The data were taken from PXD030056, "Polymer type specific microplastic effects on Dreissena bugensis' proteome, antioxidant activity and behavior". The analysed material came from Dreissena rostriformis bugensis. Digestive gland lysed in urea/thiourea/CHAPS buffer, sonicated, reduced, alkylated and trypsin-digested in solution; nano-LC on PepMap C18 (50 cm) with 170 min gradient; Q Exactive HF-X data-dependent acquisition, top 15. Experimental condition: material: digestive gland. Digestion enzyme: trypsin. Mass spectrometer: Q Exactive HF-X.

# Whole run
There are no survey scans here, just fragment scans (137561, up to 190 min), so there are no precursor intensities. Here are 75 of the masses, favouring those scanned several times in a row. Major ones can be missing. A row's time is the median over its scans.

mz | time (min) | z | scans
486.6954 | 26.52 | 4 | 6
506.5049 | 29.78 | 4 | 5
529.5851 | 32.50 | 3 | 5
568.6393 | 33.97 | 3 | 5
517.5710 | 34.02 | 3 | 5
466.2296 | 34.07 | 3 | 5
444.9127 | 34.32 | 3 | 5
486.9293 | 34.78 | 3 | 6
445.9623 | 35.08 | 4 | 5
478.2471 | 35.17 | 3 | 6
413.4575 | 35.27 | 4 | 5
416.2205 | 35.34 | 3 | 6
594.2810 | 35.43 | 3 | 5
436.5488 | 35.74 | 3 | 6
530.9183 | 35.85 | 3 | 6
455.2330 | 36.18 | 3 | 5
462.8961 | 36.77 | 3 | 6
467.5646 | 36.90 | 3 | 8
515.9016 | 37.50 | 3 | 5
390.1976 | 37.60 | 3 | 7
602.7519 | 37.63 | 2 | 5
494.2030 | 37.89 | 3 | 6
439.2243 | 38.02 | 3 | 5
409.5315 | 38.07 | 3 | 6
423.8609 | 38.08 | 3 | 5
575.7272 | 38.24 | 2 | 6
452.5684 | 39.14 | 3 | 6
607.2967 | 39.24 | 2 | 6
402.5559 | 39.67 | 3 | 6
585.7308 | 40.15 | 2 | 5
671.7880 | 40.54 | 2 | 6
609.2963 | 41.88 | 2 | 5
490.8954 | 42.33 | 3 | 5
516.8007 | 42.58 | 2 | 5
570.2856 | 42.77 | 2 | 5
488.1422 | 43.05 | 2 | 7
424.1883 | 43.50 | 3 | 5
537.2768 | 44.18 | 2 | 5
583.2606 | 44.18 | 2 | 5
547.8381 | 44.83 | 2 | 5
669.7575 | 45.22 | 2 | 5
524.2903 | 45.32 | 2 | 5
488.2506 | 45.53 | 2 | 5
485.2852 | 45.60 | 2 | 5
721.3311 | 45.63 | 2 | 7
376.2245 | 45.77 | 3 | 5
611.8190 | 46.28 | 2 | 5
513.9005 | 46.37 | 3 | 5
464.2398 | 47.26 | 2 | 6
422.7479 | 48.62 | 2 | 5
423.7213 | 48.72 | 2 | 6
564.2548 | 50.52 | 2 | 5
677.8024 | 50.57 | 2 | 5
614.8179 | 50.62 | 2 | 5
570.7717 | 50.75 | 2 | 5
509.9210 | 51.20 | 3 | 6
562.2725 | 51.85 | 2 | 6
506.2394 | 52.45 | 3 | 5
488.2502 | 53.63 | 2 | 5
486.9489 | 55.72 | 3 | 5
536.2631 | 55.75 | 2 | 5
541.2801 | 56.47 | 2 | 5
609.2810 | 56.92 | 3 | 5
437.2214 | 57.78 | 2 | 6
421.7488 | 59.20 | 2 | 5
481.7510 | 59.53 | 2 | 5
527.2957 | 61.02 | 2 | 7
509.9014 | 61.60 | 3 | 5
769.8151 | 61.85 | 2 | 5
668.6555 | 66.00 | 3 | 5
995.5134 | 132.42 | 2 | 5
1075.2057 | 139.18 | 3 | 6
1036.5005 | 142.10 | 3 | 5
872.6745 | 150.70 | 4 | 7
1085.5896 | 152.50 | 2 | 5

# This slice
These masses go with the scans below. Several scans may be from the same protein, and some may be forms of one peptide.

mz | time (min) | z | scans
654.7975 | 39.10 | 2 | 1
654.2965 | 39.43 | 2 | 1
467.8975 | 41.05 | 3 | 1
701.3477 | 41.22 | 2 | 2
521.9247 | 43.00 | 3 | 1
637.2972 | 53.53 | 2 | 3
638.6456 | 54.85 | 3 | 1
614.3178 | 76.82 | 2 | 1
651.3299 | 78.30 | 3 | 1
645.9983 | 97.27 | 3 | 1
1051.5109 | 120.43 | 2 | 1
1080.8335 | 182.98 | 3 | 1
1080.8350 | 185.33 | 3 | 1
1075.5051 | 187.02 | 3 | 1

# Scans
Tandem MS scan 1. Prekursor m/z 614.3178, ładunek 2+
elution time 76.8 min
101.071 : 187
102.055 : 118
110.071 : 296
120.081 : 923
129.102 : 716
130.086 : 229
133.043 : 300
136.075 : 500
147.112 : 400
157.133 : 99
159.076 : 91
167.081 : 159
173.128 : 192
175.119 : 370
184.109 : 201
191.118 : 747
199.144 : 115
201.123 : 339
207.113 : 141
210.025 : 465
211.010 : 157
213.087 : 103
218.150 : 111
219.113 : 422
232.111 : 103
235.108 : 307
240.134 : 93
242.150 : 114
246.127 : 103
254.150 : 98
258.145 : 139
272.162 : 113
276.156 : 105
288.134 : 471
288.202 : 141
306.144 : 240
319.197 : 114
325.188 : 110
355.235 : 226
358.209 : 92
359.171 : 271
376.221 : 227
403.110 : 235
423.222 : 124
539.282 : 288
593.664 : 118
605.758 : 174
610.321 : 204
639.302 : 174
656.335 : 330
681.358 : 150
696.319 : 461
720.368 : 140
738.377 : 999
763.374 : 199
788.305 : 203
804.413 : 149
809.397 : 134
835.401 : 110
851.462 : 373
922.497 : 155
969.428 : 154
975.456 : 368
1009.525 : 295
Explained peaks: 147.112 y1; 218.150 y2; 319.197 y3; 376.221 y4; 539.282 y5; 610.321 y6; 681.358 y7; 738.377 y8; 851.462 y9; 922.497 y10; 1009.525 y11; 219.113 b2; 306.144 b3; 129.102 y1-H2O; 130.086 y1-NH3; 201.123 y2-NH3; 358.209 y4-H2O; 720.368 y8-H2O; 288.134 b3-H2O; 359.171 b4-H2O; 191.118 a2; 159.076 int(SA); 207.113 int(FS-CO); 235.108 int(FS); 242.150 int(ALG); 254.150 int(SAL-H2O); 272.162 int(SAL); 120.081 imm(F); 136.075 imm(Y)
Assignment: AFSALGAAYGTAK
Match confidence: very high

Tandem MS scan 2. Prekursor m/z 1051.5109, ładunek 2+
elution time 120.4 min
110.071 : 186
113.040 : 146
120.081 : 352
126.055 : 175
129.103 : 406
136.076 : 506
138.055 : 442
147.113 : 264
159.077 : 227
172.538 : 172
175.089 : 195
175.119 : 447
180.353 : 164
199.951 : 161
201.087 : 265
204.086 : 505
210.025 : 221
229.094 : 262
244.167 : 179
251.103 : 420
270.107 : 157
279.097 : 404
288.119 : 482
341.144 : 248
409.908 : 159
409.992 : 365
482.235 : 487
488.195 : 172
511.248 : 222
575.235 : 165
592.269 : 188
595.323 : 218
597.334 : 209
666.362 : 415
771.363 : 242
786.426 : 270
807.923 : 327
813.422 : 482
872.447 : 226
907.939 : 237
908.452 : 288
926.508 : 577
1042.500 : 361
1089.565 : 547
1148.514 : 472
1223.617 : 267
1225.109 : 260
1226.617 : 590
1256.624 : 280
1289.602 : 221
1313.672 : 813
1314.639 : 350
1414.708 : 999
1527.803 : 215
Explained peaks: 175.119 y1; 482.235 y4; 595.323 y5; 666.362 y6; 813.422 y7; 926.508 y8; 1089.565 y9; 1226.617 y10; 1313.672 y11; 1414.708 y12; 1527.803 y13; 807.923 y14++; 872.447 y15++; 159.077 b2; 288.119 b3; 488.195 b5; 575.235 b6; 1289.602 b12; 270.107 b3-H2O; 341.144 b4-H2O; 771.363 b8-H2O; 1042.500 precursor-H2O++; 201.087 int(EA); 251.103 int(SY); 110.071 imm(H); 120.081 imm(F); 136.076 imm(Y)
Assignment: TGEAESITSHYLFALGSYR
Match confidence: very high

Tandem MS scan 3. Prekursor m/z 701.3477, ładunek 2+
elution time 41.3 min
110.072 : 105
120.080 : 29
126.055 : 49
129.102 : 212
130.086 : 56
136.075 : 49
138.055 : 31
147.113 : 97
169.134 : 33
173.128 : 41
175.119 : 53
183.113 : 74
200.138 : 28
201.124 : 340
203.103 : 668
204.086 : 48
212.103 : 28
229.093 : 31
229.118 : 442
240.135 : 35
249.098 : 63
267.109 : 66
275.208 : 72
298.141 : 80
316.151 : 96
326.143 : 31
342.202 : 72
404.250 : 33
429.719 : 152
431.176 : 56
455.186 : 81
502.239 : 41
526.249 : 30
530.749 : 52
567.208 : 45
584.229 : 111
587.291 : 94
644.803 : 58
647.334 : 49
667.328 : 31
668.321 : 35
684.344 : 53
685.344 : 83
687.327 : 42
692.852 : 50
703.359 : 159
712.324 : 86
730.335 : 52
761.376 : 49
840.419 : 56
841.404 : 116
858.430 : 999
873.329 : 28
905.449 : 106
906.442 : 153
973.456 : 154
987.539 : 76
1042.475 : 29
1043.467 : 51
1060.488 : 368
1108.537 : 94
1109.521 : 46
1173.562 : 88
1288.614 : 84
Explained peaks: 147.113 y1; 275.208 y2; 404.250 y3; 647.334 y5; 761.376 y6; 858.430 y7; 429.719 y7++; 973.456 y8; 1060.488 y9; 530.749 y9++; 587.291 y10++; 644.803 y11++; 229.118 b2; 342.202 b3; 129.102 y1-H2O; 130.086 y1-NH3; 840.419 y7-H2O; 841.404 y7-NH3; 1042.475 y9-H2O; 1043.467 y9-NH3; 526.249 b5-H2O; 201.124 a2; 212.103 int(PN); 229.093 int(NN); 298.141 int(DIS-H2O); 316.151 int(DIS); 326.143 int(PNN); 431.176 int(DISD); 455.186 int(PNNE); 584.229 int(PNNEE); 712.324 int(PNNEEK)
Assignment: IDISDPNNEEKK
Match confidence: very high

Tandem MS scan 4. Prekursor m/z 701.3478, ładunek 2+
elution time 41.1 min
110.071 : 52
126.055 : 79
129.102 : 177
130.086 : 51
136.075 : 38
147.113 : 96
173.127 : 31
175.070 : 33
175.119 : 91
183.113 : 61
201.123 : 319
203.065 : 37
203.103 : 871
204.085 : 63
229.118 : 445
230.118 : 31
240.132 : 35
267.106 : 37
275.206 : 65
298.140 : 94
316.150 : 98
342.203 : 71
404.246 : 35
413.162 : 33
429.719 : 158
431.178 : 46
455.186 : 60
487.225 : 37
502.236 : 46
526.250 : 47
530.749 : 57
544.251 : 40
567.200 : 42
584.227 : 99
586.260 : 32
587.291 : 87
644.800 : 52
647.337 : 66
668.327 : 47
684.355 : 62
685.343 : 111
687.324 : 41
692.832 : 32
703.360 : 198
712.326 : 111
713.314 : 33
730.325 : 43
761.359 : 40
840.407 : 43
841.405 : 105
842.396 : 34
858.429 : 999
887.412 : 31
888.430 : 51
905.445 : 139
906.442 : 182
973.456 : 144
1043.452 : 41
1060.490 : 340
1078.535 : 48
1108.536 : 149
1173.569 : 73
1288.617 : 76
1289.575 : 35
Same precursor as scan 3 and at about the same time. The peaks in common include that scan's y5, y7, y7++, y8, y9, y9++, y10++ and y11++.
Explained peaks: 147.113 y1; 275.206 y2; 404.246 y3; 647.337 y5; 858.429 y7; 429.719 y7++; 973.456 y8; 487.225 y8++; 1060.490 y9; 530.749 y9++; 1173.569 y10; 587.291 y10++; 1288.617 y11; 644.800 y11++; 229.118 b2; 342.203 b3; 544.251 b5; 129.102 y1-H2O; 130.086 y1-NH3; 840.407 y7-H2O; 841.405 y7-NH3; 1043.452 y9-NH3; 526.250 b5-H2O; 201.123 a2; 692.832 precursor-NH3++; 175.070 int(SD-CO); 203.065 int(SD); 298.140 int(DIS-H2O); 316.150 int(DIS); 431.178 int(DISD); 455.186 int(PNNE); 584.227 int(PNNEE); 712.326 int(PNNEEK)
Assignment: IDISDPNNEEKK
Match confidence: very high

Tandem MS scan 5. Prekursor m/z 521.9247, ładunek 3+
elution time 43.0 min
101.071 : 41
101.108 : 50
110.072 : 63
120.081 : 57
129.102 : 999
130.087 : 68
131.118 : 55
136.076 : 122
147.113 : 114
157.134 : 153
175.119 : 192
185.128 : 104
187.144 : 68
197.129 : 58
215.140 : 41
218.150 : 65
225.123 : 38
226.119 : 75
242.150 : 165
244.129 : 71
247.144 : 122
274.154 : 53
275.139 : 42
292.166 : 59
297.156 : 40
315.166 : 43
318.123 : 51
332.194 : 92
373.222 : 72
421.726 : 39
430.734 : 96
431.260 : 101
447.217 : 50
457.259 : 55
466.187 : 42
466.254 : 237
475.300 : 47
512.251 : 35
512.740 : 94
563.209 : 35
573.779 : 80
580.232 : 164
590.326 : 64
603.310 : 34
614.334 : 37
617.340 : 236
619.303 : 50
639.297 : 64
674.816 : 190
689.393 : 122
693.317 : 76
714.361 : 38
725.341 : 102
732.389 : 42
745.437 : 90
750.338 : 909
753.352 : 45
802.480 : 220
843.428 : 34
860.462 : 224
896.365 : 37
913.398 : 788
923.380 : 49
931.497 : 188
Explained peaks: 175.119 y1; 573.779 y9++; 639.297 y10++; 674.816 y11++; 725.341 y12++; 215.140 b2; 197.129 b2-H2O; 187.144 a2; 101.071 imm(Q)
Assignment: LTAMSQQDEERVR with an M+1 precursor
Match confidence: high

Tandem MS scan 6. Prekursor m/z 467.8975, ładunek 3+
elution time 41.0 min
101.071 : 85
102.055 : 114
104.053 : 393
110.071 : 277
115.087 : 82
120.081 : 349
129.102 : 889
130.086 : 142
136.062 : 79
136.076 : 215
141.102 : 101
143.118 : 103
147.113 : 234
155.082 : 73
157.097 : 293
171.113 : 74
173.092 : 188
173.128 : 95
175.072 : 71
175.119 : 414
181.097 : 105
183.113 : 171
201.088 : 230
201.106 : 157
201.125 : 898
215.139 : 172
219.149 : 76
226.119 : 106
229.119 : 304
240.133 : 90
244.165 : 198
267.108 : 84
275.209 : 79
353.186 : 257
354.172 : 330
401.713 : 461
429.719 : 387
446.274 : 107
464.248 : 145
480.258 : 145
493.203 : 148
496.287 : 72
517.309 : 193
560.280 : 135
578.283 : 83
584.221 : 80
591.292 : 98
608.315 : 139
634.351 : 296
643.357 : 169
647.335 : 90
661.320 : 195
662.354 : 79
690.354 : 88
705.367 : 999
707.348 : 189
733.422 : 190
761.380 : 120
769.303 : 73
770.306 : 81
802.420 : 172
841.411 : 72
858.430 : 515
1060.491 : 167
Same neutral mass as scan 3, in a different charge state and at about the same time. The peaks in common include that scan's b2, y1, y2, y5, y6, y7, y7++ and y9.
Explained peaks: 147.113 y1; 275.209 y2; 647.335 y5; 761.380 y6; 858.430 y7; 429.719 y7++; 1060.491 y9; 229.119 b2; 129.102 y1-H2O; 130.086 y1-NH3; 841.411 y7-NH3; 578.283 y10-H2O++; 201.125 a2; 102.055 imm(E)
Assignment: IDISDPNNEEKK
Match confidence: very high

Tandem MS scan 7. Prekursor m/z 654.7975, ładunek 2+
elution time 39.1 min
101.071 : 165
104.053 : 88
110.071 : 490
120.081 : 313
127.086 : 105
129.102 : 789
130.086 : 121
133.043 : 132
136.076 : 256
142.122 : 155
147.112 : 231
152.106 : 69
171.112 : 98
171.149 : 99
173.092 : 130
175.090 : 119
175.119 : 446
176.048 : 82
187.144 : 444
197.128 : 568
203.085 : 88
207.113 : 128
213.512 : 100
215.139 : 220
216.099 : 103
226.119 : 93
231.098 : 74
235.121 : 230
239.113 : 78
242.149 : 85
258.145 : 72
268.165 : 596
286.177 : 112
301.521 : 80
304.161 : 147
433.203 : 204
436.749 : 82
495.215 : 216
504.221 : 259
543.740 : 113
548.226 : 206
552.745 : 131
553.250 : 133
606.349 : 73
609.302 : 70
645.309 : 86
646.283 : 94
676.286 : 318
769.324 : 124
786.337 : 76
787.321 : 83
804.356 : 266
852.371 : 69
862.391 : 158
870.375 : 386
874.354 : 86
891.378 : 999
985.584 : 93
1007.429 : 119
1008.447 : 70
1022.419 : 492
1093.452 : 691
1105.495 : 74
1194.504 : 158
Explained peaks: 175.119 y1; 304.161 y2; 433.203 y3; 548.226 y4; 676.286 y5; 891.378 y7; 1022.419 y8; 1093.452 y9; 1194.504 y10; 215.139 b2; 286.177 b3; 786.337 y6-H2O; 787.321 y6-NH3; 874.354 y7-NH3; 197.128 b2-H2O; 268.165 b3-H2O; 187.144 a2; 173.092 int(TA); 175.090 int(AM-CO); 203.085 int(AM); 216.099 int(SQ); 101.071 imm(Q); 104.053 imm(M)
Assignment: LTAMSQQDEER with an M+1 precursor
Match confidence: very high

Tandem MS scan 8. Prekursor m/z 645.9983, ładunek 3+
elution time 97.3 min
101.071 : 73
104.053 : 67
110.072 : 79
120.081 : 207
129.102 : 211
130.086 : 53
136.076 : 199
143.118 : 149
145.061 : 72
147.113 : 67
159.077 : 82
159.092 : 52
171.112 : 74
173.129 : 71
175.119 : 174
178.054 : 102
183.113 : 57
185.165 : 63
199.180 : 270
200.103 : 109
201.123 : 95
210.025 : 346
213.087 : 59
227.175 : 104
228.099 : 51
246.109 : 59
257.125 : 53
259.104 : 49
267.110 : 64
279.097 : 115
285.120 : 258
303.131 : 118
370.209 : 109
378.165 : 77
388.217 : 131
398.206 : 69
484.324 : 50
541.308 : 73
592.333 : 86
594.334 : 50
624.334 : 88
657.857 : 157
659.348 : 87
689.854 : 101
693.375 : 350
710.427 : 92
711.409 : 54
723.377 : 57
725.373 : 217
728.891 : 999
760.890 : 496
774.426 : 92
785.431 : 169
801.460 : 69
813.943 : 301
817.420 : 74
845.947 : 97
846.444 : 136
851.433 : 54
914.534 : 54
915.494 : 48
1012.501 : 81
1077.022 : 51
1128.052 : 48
Explained peaks: 175.119 y1; 624.334 y10++; 689.854 y11++; 725.373 y12++; 760.890 y13++; 845.947 y15++; 145.061 b2; 246.109 b3; 303.131 b4; 484.324 y4-CH4SO; 659.348 y5-H2O; 592.333 y10-CH4SO++; 657.857 y11-CH4SO++; 693.375 y12-CH4SO++; 728.891 y13-CH4SO++; 813.943 y15-CH4SO++; 228.099 b3-H2O; 285.120 b4-H2O; 398.206 b5-H2O; 104.053 imm(M); 846.444 y15++ M+1
Assignment: SGTGIAAMSVMRPELIM(ox)R
Match confidence: high
Could also be: SGTGIAAMSVM(ox)RPELIMR [very low]

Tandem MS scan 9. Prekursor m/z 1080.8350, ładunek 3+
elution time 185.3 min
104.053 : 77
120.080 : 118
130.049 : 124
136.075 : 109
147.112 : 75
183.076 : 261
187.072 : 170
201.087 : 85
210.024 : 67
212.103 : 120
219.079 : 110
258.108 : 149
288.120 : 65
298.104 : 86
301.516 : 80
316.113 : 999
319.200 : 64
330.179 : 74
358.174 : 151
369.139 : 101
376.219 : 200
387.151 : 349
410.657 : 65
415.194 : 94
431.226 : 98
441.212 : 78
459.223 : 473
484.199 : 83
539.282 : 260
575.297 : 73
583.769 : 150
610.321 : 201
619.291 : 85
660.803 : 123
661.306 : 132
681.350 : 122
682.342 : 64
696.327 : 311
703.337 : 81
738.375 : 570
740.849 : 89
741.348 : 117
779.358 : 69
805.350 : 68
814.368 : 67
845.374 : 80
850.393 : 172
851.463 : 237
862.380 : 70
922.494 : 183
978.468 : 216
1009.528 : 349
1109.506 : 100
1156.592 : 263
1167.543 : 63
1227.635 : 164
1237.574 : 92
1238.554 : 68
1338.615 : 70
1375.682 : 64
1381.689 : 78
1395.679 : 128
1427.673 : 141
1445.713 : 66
Compared with scan 1, this peptide measures about 2012.86 Da heavier. Recurring here: scan 1's y4, y5, y6, y7, y8, y9, y10 and y11.
Explained peaks: 147.112 y1; 319.200 y3; 376.219 y4; 539.282 y5; 610.321 y6; 681.350 y7; 738.375 y8; 851.463 y9; 922.494 y10; 1009.528 y11; 1156.592 y12; 1227.635 y13; 1445.713 y15; 1427.673 y29++; 130.049 b1; 201.087 b2; 316.113 b3; 387.151 b4; 484.199 b5; 845.374 b8; 1395.679 y29-CH4SO++; 183.076 b2-H2O; 298.104 b3-H2O; 369.139 b4-H2O; 288.120 a3; 187.072 int(AD); 219.079 int(AM(ox)); 258.108 int(ADA); 358.174 int(PPY); 459.223 int(PPYT); 104.053 imm(M); 120.080 imm(F); 136.075 imm(Y)
Assignment: (ac)-SADAPPYTPFFGAMGATAAM(ox)AFSALGAAYGTAK
Match confidence: high
Could also be: (ac)-SADAPPYTPFFGAM(ox)GATAAMAFSALGAAYGTAK [very low]

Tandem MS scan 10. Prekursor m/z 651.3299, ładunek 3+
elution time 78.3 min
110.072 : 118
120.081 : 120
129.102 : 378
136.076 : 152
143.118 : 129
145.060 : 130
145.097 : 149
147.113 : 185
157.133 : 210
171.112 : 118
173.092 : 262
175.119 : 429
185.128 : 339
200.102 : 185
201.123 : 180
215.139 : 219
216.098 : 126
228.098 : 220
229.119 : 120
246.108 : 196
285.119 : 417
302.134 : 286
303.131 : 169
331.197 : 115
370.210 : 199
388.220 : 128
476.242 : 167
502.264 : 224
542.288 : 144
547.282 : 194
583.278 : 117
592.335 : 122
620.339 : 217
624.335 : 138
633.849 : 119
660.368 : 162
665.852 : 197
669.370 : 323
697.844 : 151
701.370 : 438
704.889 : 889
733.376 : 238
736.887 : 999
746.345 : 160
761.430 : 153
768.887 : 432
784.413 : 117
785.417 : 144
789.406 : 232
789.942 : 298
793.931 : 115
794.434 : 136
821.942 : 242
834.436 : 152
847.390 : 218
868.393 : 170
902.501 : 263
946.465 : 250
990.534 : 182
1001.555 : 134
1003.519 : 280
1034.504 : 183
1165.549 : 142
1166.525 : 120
Explained peaks: 175.119 y1; 624.335 y10++; 697.844 y11++; 733.376 y12++; 768.887 y13++; 145.060 b2; 246.108 b3; 303.131 b4; 592.335 y10-CH4SO++; 665.852 y11-CH4SO++; 701.370 y12-CH4SO++; 736.887 y13-CH4SO++; 228.098 b3-H2O; 285.119 b4-H2O
Assignment: SGTGIAAM(ox)SVMRPELIM(ox)R
Match confidence: low
Could also be: SGTGIAAM(ox)SVM(ox)RPELIMR [low]

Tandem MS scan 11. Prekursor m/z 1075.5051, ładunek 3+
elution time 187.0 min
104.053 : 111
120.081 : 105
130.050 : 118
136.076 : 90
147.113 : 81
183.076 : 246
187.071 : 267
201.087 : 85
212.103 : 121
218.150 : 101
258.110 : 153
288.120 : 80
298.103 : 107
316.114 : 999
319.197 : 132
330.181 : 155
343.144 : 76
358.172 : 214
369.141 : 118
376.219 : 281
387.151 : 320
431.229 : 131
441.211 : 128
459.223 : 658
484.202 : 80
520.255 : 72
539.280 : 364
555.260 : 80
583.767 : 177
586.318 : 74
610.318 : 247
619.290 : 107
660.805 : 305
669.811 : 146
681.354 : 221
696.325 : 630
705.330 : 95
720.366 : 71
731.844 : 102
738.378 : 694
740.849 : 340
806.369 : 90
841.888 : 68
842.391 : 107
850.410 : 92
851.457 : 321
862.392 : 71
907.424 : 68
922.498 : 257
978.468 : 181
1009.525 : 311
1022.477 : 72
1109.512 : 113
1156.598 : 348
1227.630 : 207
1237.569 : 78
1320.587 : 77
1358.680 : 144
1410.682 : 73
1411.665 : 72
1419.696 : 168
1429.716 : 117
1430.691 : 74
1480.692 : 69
Against scan 9, the neutral mass is about 15.99 Da lighter. Recurring here: that scan's y6, y7, y8, y9, y10, y11, y12 and y13. Shifted by that mass, divided by the ion's charge: that scan's y15 to 1429.716, y29++ to 1419.696.
Explained peaks: 147.113 y1; 218.150 y2; 319.197 y3; 376.219 y4; 539.280 y5; 610.318 y6; 681.354 y7; 738.378 y8; 851.457 y9; 922.498 y10; 1009.525 y11; 1156.598 y12; 1227.630 y13; 1358.680 y14; 1429.716 y15; 1419.696 y29++; 130.050 b1; 201.087 b2; 316.114 b3; 387.151 b4; 484.202 b5; 720.366 y8-H2O; 1410.682 y29-H2O++; 183.076 b2-H2O; 298.103 b3-H2O; 369.141 b4-H2O; 288.120 a3; 187.071 int(AD); 258.110 int(ADA); 459.223 int(PPYT); 520.255 int(PFFGA); 104.053 imm(M); 120.081 imm(F); 136.076 imm(Y)
Assignment: (ac)-SADAPPYTPFFGAMGATAAMAFSALGAAYGTAK
Match confidence: very high

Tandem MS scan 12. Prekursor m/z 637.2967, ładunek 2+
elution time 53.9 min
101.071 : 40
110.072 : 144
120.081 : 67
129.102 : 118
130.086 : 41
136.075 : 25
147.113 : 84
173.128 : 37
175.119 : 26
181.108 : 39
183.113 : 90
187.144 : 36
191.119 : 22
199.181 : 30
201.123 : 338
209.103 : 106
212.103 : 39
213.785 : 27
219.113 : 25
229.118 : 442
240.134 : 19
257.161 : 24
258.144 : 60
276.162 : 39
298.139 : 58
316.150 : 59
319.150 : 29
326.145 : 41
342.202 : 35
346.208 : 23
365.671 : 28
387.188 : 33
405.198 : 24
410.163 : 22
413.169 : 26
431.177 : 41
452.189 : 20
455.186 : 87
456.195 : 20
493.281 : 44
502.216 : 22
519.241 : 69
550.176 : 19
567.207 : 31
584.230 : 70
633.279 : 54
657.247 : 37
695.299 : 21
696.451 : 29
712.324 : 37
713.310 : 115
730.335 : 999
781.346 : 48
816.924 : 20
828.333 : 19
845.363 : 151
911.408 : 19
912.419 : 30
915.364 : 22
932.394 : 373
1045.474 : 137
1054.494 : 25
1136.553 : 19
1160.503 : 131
Relative to scan 6, the neutral mass is about 128.09 Da lighter. Shared peaks include scan 6's b2 and y1. Moved by the same mass, divided by the ion's charge: that scan's y5 to 519.241 (y4 here), y6 to 633.279 (y5 here), y7 to 730.335 (y6 here), y7++ to 365.671 (y6++ here), y9 to 932.394 (y8 here).
Explained peaks: 147.113 y1; 405.198 y3; 519.241 y4; 633.279 y5; 730.335 y6; 365.671 y6++; 845.363 y7; 932.394 y8; 1045.474 y9; 1160.503 y10; 229.118 b2; 342.202 b3; 129.102 y1-H2O; 130.086 y1-NH3; 258.144 y2-H2O; 387.188 y3-H2O; 502.216 y4-NH3; 712.324 y6-H2O; 713.310 y6-NH3; 828.333 y7-NH3; 915.364 y8-NH3; 201.123 a2; 212.103 int(PN); 298.139 int(DIS-H2O); 316.150 int(DIS); 326.145 int(PNN); 431.177 int(DISD); 455.186 int(PNNE); 584.230 int(PNNEE)
Assignment: IDISDPNNEEK
Match confidence: very high

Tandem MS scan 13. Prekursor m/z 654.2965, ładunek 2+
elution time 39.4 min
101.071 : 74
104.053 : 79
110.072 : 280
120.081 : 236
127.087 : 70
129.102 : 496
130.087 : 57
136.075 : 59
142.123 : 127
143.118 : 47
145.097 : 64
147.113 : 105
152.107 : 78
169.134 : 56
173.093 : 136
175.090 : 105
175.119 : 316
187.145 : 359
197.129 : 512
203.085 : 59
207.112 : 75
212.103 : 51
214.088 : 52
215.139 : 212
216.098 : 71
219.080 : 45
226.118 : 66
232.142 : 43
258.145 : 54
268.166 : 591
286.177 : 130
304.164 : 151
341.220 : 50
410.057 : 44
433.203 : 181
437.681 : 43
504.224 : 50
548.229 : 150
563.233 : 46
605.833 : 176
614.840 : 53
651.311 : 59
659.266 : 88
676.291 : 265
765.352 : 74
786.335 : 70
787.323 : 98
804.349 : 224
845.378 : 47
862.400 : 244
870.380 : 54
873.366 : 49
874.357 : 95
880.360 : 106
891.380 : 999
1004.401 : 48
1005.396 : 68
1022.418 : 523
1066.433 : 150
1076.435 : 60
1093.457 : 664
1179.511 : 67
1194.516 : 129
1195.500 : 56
Explained peaks: 175.119 y1; 304.164 y2; 433.203 y3; 548.229 y4; 676.291 y5; 804.349 y6; 891.380 y7; 1022.418 y8; 1093.457 y9; 1194.516 y10; 215.139 b2; 286.177 b3; 659.266 y5-NH3; 786.335 y6-H2O; 787.323 y6-NH3; 873.366 y7-H2O; 874.357 y7-NH3; 437.681 y7-NH3++; 1004.401 y8-H2O; 1005.396 y8-NH3; 1076.435 y9-NH3; 197.129 b2-H2O; 268.166 b3-H2O; 187.145 a2; 145.097 int(TA-CO); 173.093 int(TA); 175.090 int(AM-CO); 203.085 int(AM); 216.098 int(SQ); 219.080 int(MS); 101.071 imm(Q); 104.053 imm(M)
Assignment: LTAMSQQDEER
Match confidence: very high

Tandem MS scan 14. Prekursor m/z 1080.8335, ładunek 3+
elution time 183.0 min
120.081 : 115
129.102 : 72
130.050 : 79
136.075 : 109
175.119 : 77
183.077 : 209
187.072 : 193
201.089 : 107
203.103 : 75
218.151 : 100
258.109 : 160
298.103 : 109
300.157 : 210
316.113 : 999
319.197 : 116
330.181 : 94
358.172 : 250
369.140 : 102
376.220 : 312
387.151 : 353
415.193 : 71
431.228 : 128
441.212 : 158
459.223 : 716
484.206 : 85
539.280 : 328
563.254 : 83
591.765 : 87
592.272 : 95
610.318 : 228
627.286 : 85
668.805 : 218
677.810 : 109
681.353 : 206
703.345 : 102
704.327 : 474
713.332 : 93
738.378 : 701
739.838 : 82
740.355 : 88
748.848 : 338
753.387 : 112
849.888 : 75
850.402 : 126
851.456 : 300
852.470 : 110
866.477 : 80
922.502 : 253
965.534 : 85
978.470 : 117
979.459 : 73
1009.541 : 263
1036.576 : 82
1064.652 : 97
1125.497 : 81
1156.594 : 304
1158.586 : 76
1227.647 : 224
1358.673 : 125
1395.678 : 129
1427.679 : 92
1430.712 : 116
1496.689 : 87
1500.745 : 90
The same precursor as scan 9, but 2 min earlier. A modification may sit on another residue here, which would move the fragments between the two sites. The peaks in common include scan 9's y7, y8, y9, y10, y11, y12, y13 and y29++.
Explained peaks: 218.151 y2; 319.197 y3; 376.220 y4; 539.280 y5; 610.318 y6; 681.353 y7; 738.378 y8; 851.456 y9; 922.502 y10; 1009.541 y11; 1156.594 y12; 1227.647 y13; 1358.673 y14; 1500.745 y16; 1427.679 y29++; 130.050 b1; 201.089 b2; 316.113 b3; 387.151 b4; 484.206 b5; 129.102 y1-H2O; 1395.678 y29-CH4SO++; 183.077 b2-H2O; 298.103 b3-H2O; 369.140 b4-H2O; 563.254 b6-H2O; 187.072 int(AD); 258.109 int(ADA); 459.223 int(PPYT); 703.345 int(PPYTPF); 120.081 imm(F); 136.075 imm(Y)
Assignment: (ac)-SADAPPYTPFFGAM(ox)GATAAMAFSALGAAYGTAK
Match confidence: very high

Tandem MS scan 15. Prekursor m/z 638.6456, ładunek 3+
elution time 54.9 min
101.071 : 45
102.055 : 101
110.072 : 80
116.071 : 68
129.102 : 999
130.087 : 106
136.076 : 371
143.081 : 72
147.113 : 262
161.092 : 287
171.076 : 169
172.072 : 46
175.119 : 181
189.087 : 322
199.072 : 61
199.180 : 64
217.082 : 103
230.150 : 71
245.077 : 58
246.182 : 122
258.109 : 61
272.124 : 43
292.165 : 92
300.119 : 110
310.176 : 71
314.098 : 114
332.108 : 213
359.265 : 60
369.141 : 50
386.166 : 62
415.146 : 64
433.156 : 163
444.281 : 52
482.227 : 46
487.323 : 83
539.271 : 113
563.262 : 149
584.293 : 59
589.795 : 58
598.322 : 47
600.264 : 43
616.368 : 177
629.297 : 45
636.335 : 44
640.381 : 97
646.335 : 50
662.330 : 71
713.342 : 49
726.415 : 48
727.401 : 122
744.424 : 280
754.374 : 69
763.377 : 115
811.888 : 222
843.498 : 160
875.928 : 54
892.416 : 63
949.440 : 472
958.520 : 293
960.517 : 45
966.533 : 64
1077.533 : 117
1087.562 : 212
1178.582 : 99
Explained peaks: 175.119 y1; 563.262 y4; 662.330 y5; 763.377 y6; 892.416 y7; 949.440 y8; 1077.533 y9; 539.271 y9++; 1178.582 y10; 589.795 y10++; 646.335 y11++; 754.374 y13++; 811.888 y14++; 875.928 y15++; 584.293 y15+++; 292.165 b2; 314.098 int(DSE-H2O); 332.108 int(DSE); 102.055 imm(E); 136.076 imm(Y)
Assignment: YKDSELTKGETVC(cam)IDR
Match confidence: very high

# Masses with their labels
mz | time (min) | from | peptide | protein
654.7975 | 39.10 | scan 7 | LTAMSQQDEER with an M+1 precursor | Mitochondrial import inner membrane translocase subunit (A0A9D4N080)
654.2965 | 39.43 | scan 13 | LTAMSQQDEER | Mitochondrial import inner membrane translocase subunit (A0A9D4N080)
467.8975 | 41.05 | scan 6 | IDISDPNNEEKK | Uncharacterized protein (A0A9D4N6X1)
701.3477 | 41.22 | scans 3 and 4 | IDISDPNNEEKK | Uncharacterized protein (A0A9D4N6X1)
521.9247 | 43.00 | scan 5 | LTAMSQQDEERVR with an M+1 precursor | Mitochondrial import inner membrane translocase subunit (A0A9D4N080)
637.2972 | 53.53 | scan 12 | IDISDPNNEEK | Uncharacterized protein (A0A9D4N6X1)
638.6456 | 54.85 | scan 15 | YKDSELTKGETVC(cam)IDR | Mitochondrial import inner membrane translocase subunit (A0A9D4N080)
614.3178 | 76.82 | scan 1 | AFSALGAAYGTAK | V-type proton ATPase proteolipid subunit (A0A9D4BG02)
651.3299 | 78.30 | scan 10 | SGTGIAAM(ox)SVMRPELIM(ox)R (site uncertain) | V-type proton ATPase proteolipid subunit (A0A9D4BG02)
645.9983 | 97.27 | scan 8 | SGTGIAAMSVMRPELIM(ox)R (site uncertain) | V-type proton ATPase proteolipid subunit (A0A9D4BG02)
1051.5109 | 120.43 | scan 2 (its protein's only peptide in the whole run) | TGEAESITSHYLFALGSYR | ER lumen protein-retaining receptor (A0A9D4RMR9) (rests on one peptide)
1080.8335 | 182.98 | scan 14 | (ac)-SADAPPYTPFFGAM(ox)GATAAMAFSALGAAYGTAK | V-type proton ATPase proteolipid subunit (A0A9D4BG02)
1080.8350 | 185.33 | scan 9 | (ac)-SADAPPYTPFFGAMGATAAM(ox)AFSALGAAYGTAK (site uncertain) | V-type proton ATPase proteolipid subunit (A0A9D4BG02)
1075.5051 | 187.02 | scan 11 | (ac)-SADAPPYTPFFGAMGATAAMAFSALGAAYGTAK | V-type proton ATPase proteolipid subunit (A0A9D4BG02)

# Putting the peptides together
- Scans 1, 8, 9, 10, 11 and 14: 3 peptides of V-type proton ATPase proteolipid subunit (DPMN_191608, A0A9D4BG02, Dreissena polymorpha). These scans cover residues 2-52 of its 156 residues.
- Scans 3, 4, 6 and 12: 2 peptides of Uncharacterized protein (DPMN_013181, A0A9D4N6X1, Dreissena polymorpha). These scans cover residues 22-33 of its 618 residues.
- Scans 5, 7, 13 and 15: 3 peptides of Mitochondrial import inner membrane translocase subunit (DPMN_011258, A0A9D4N080, Dreissena polymorpha). These scans cover residues 40-55 and 71-83 of its 93 residues.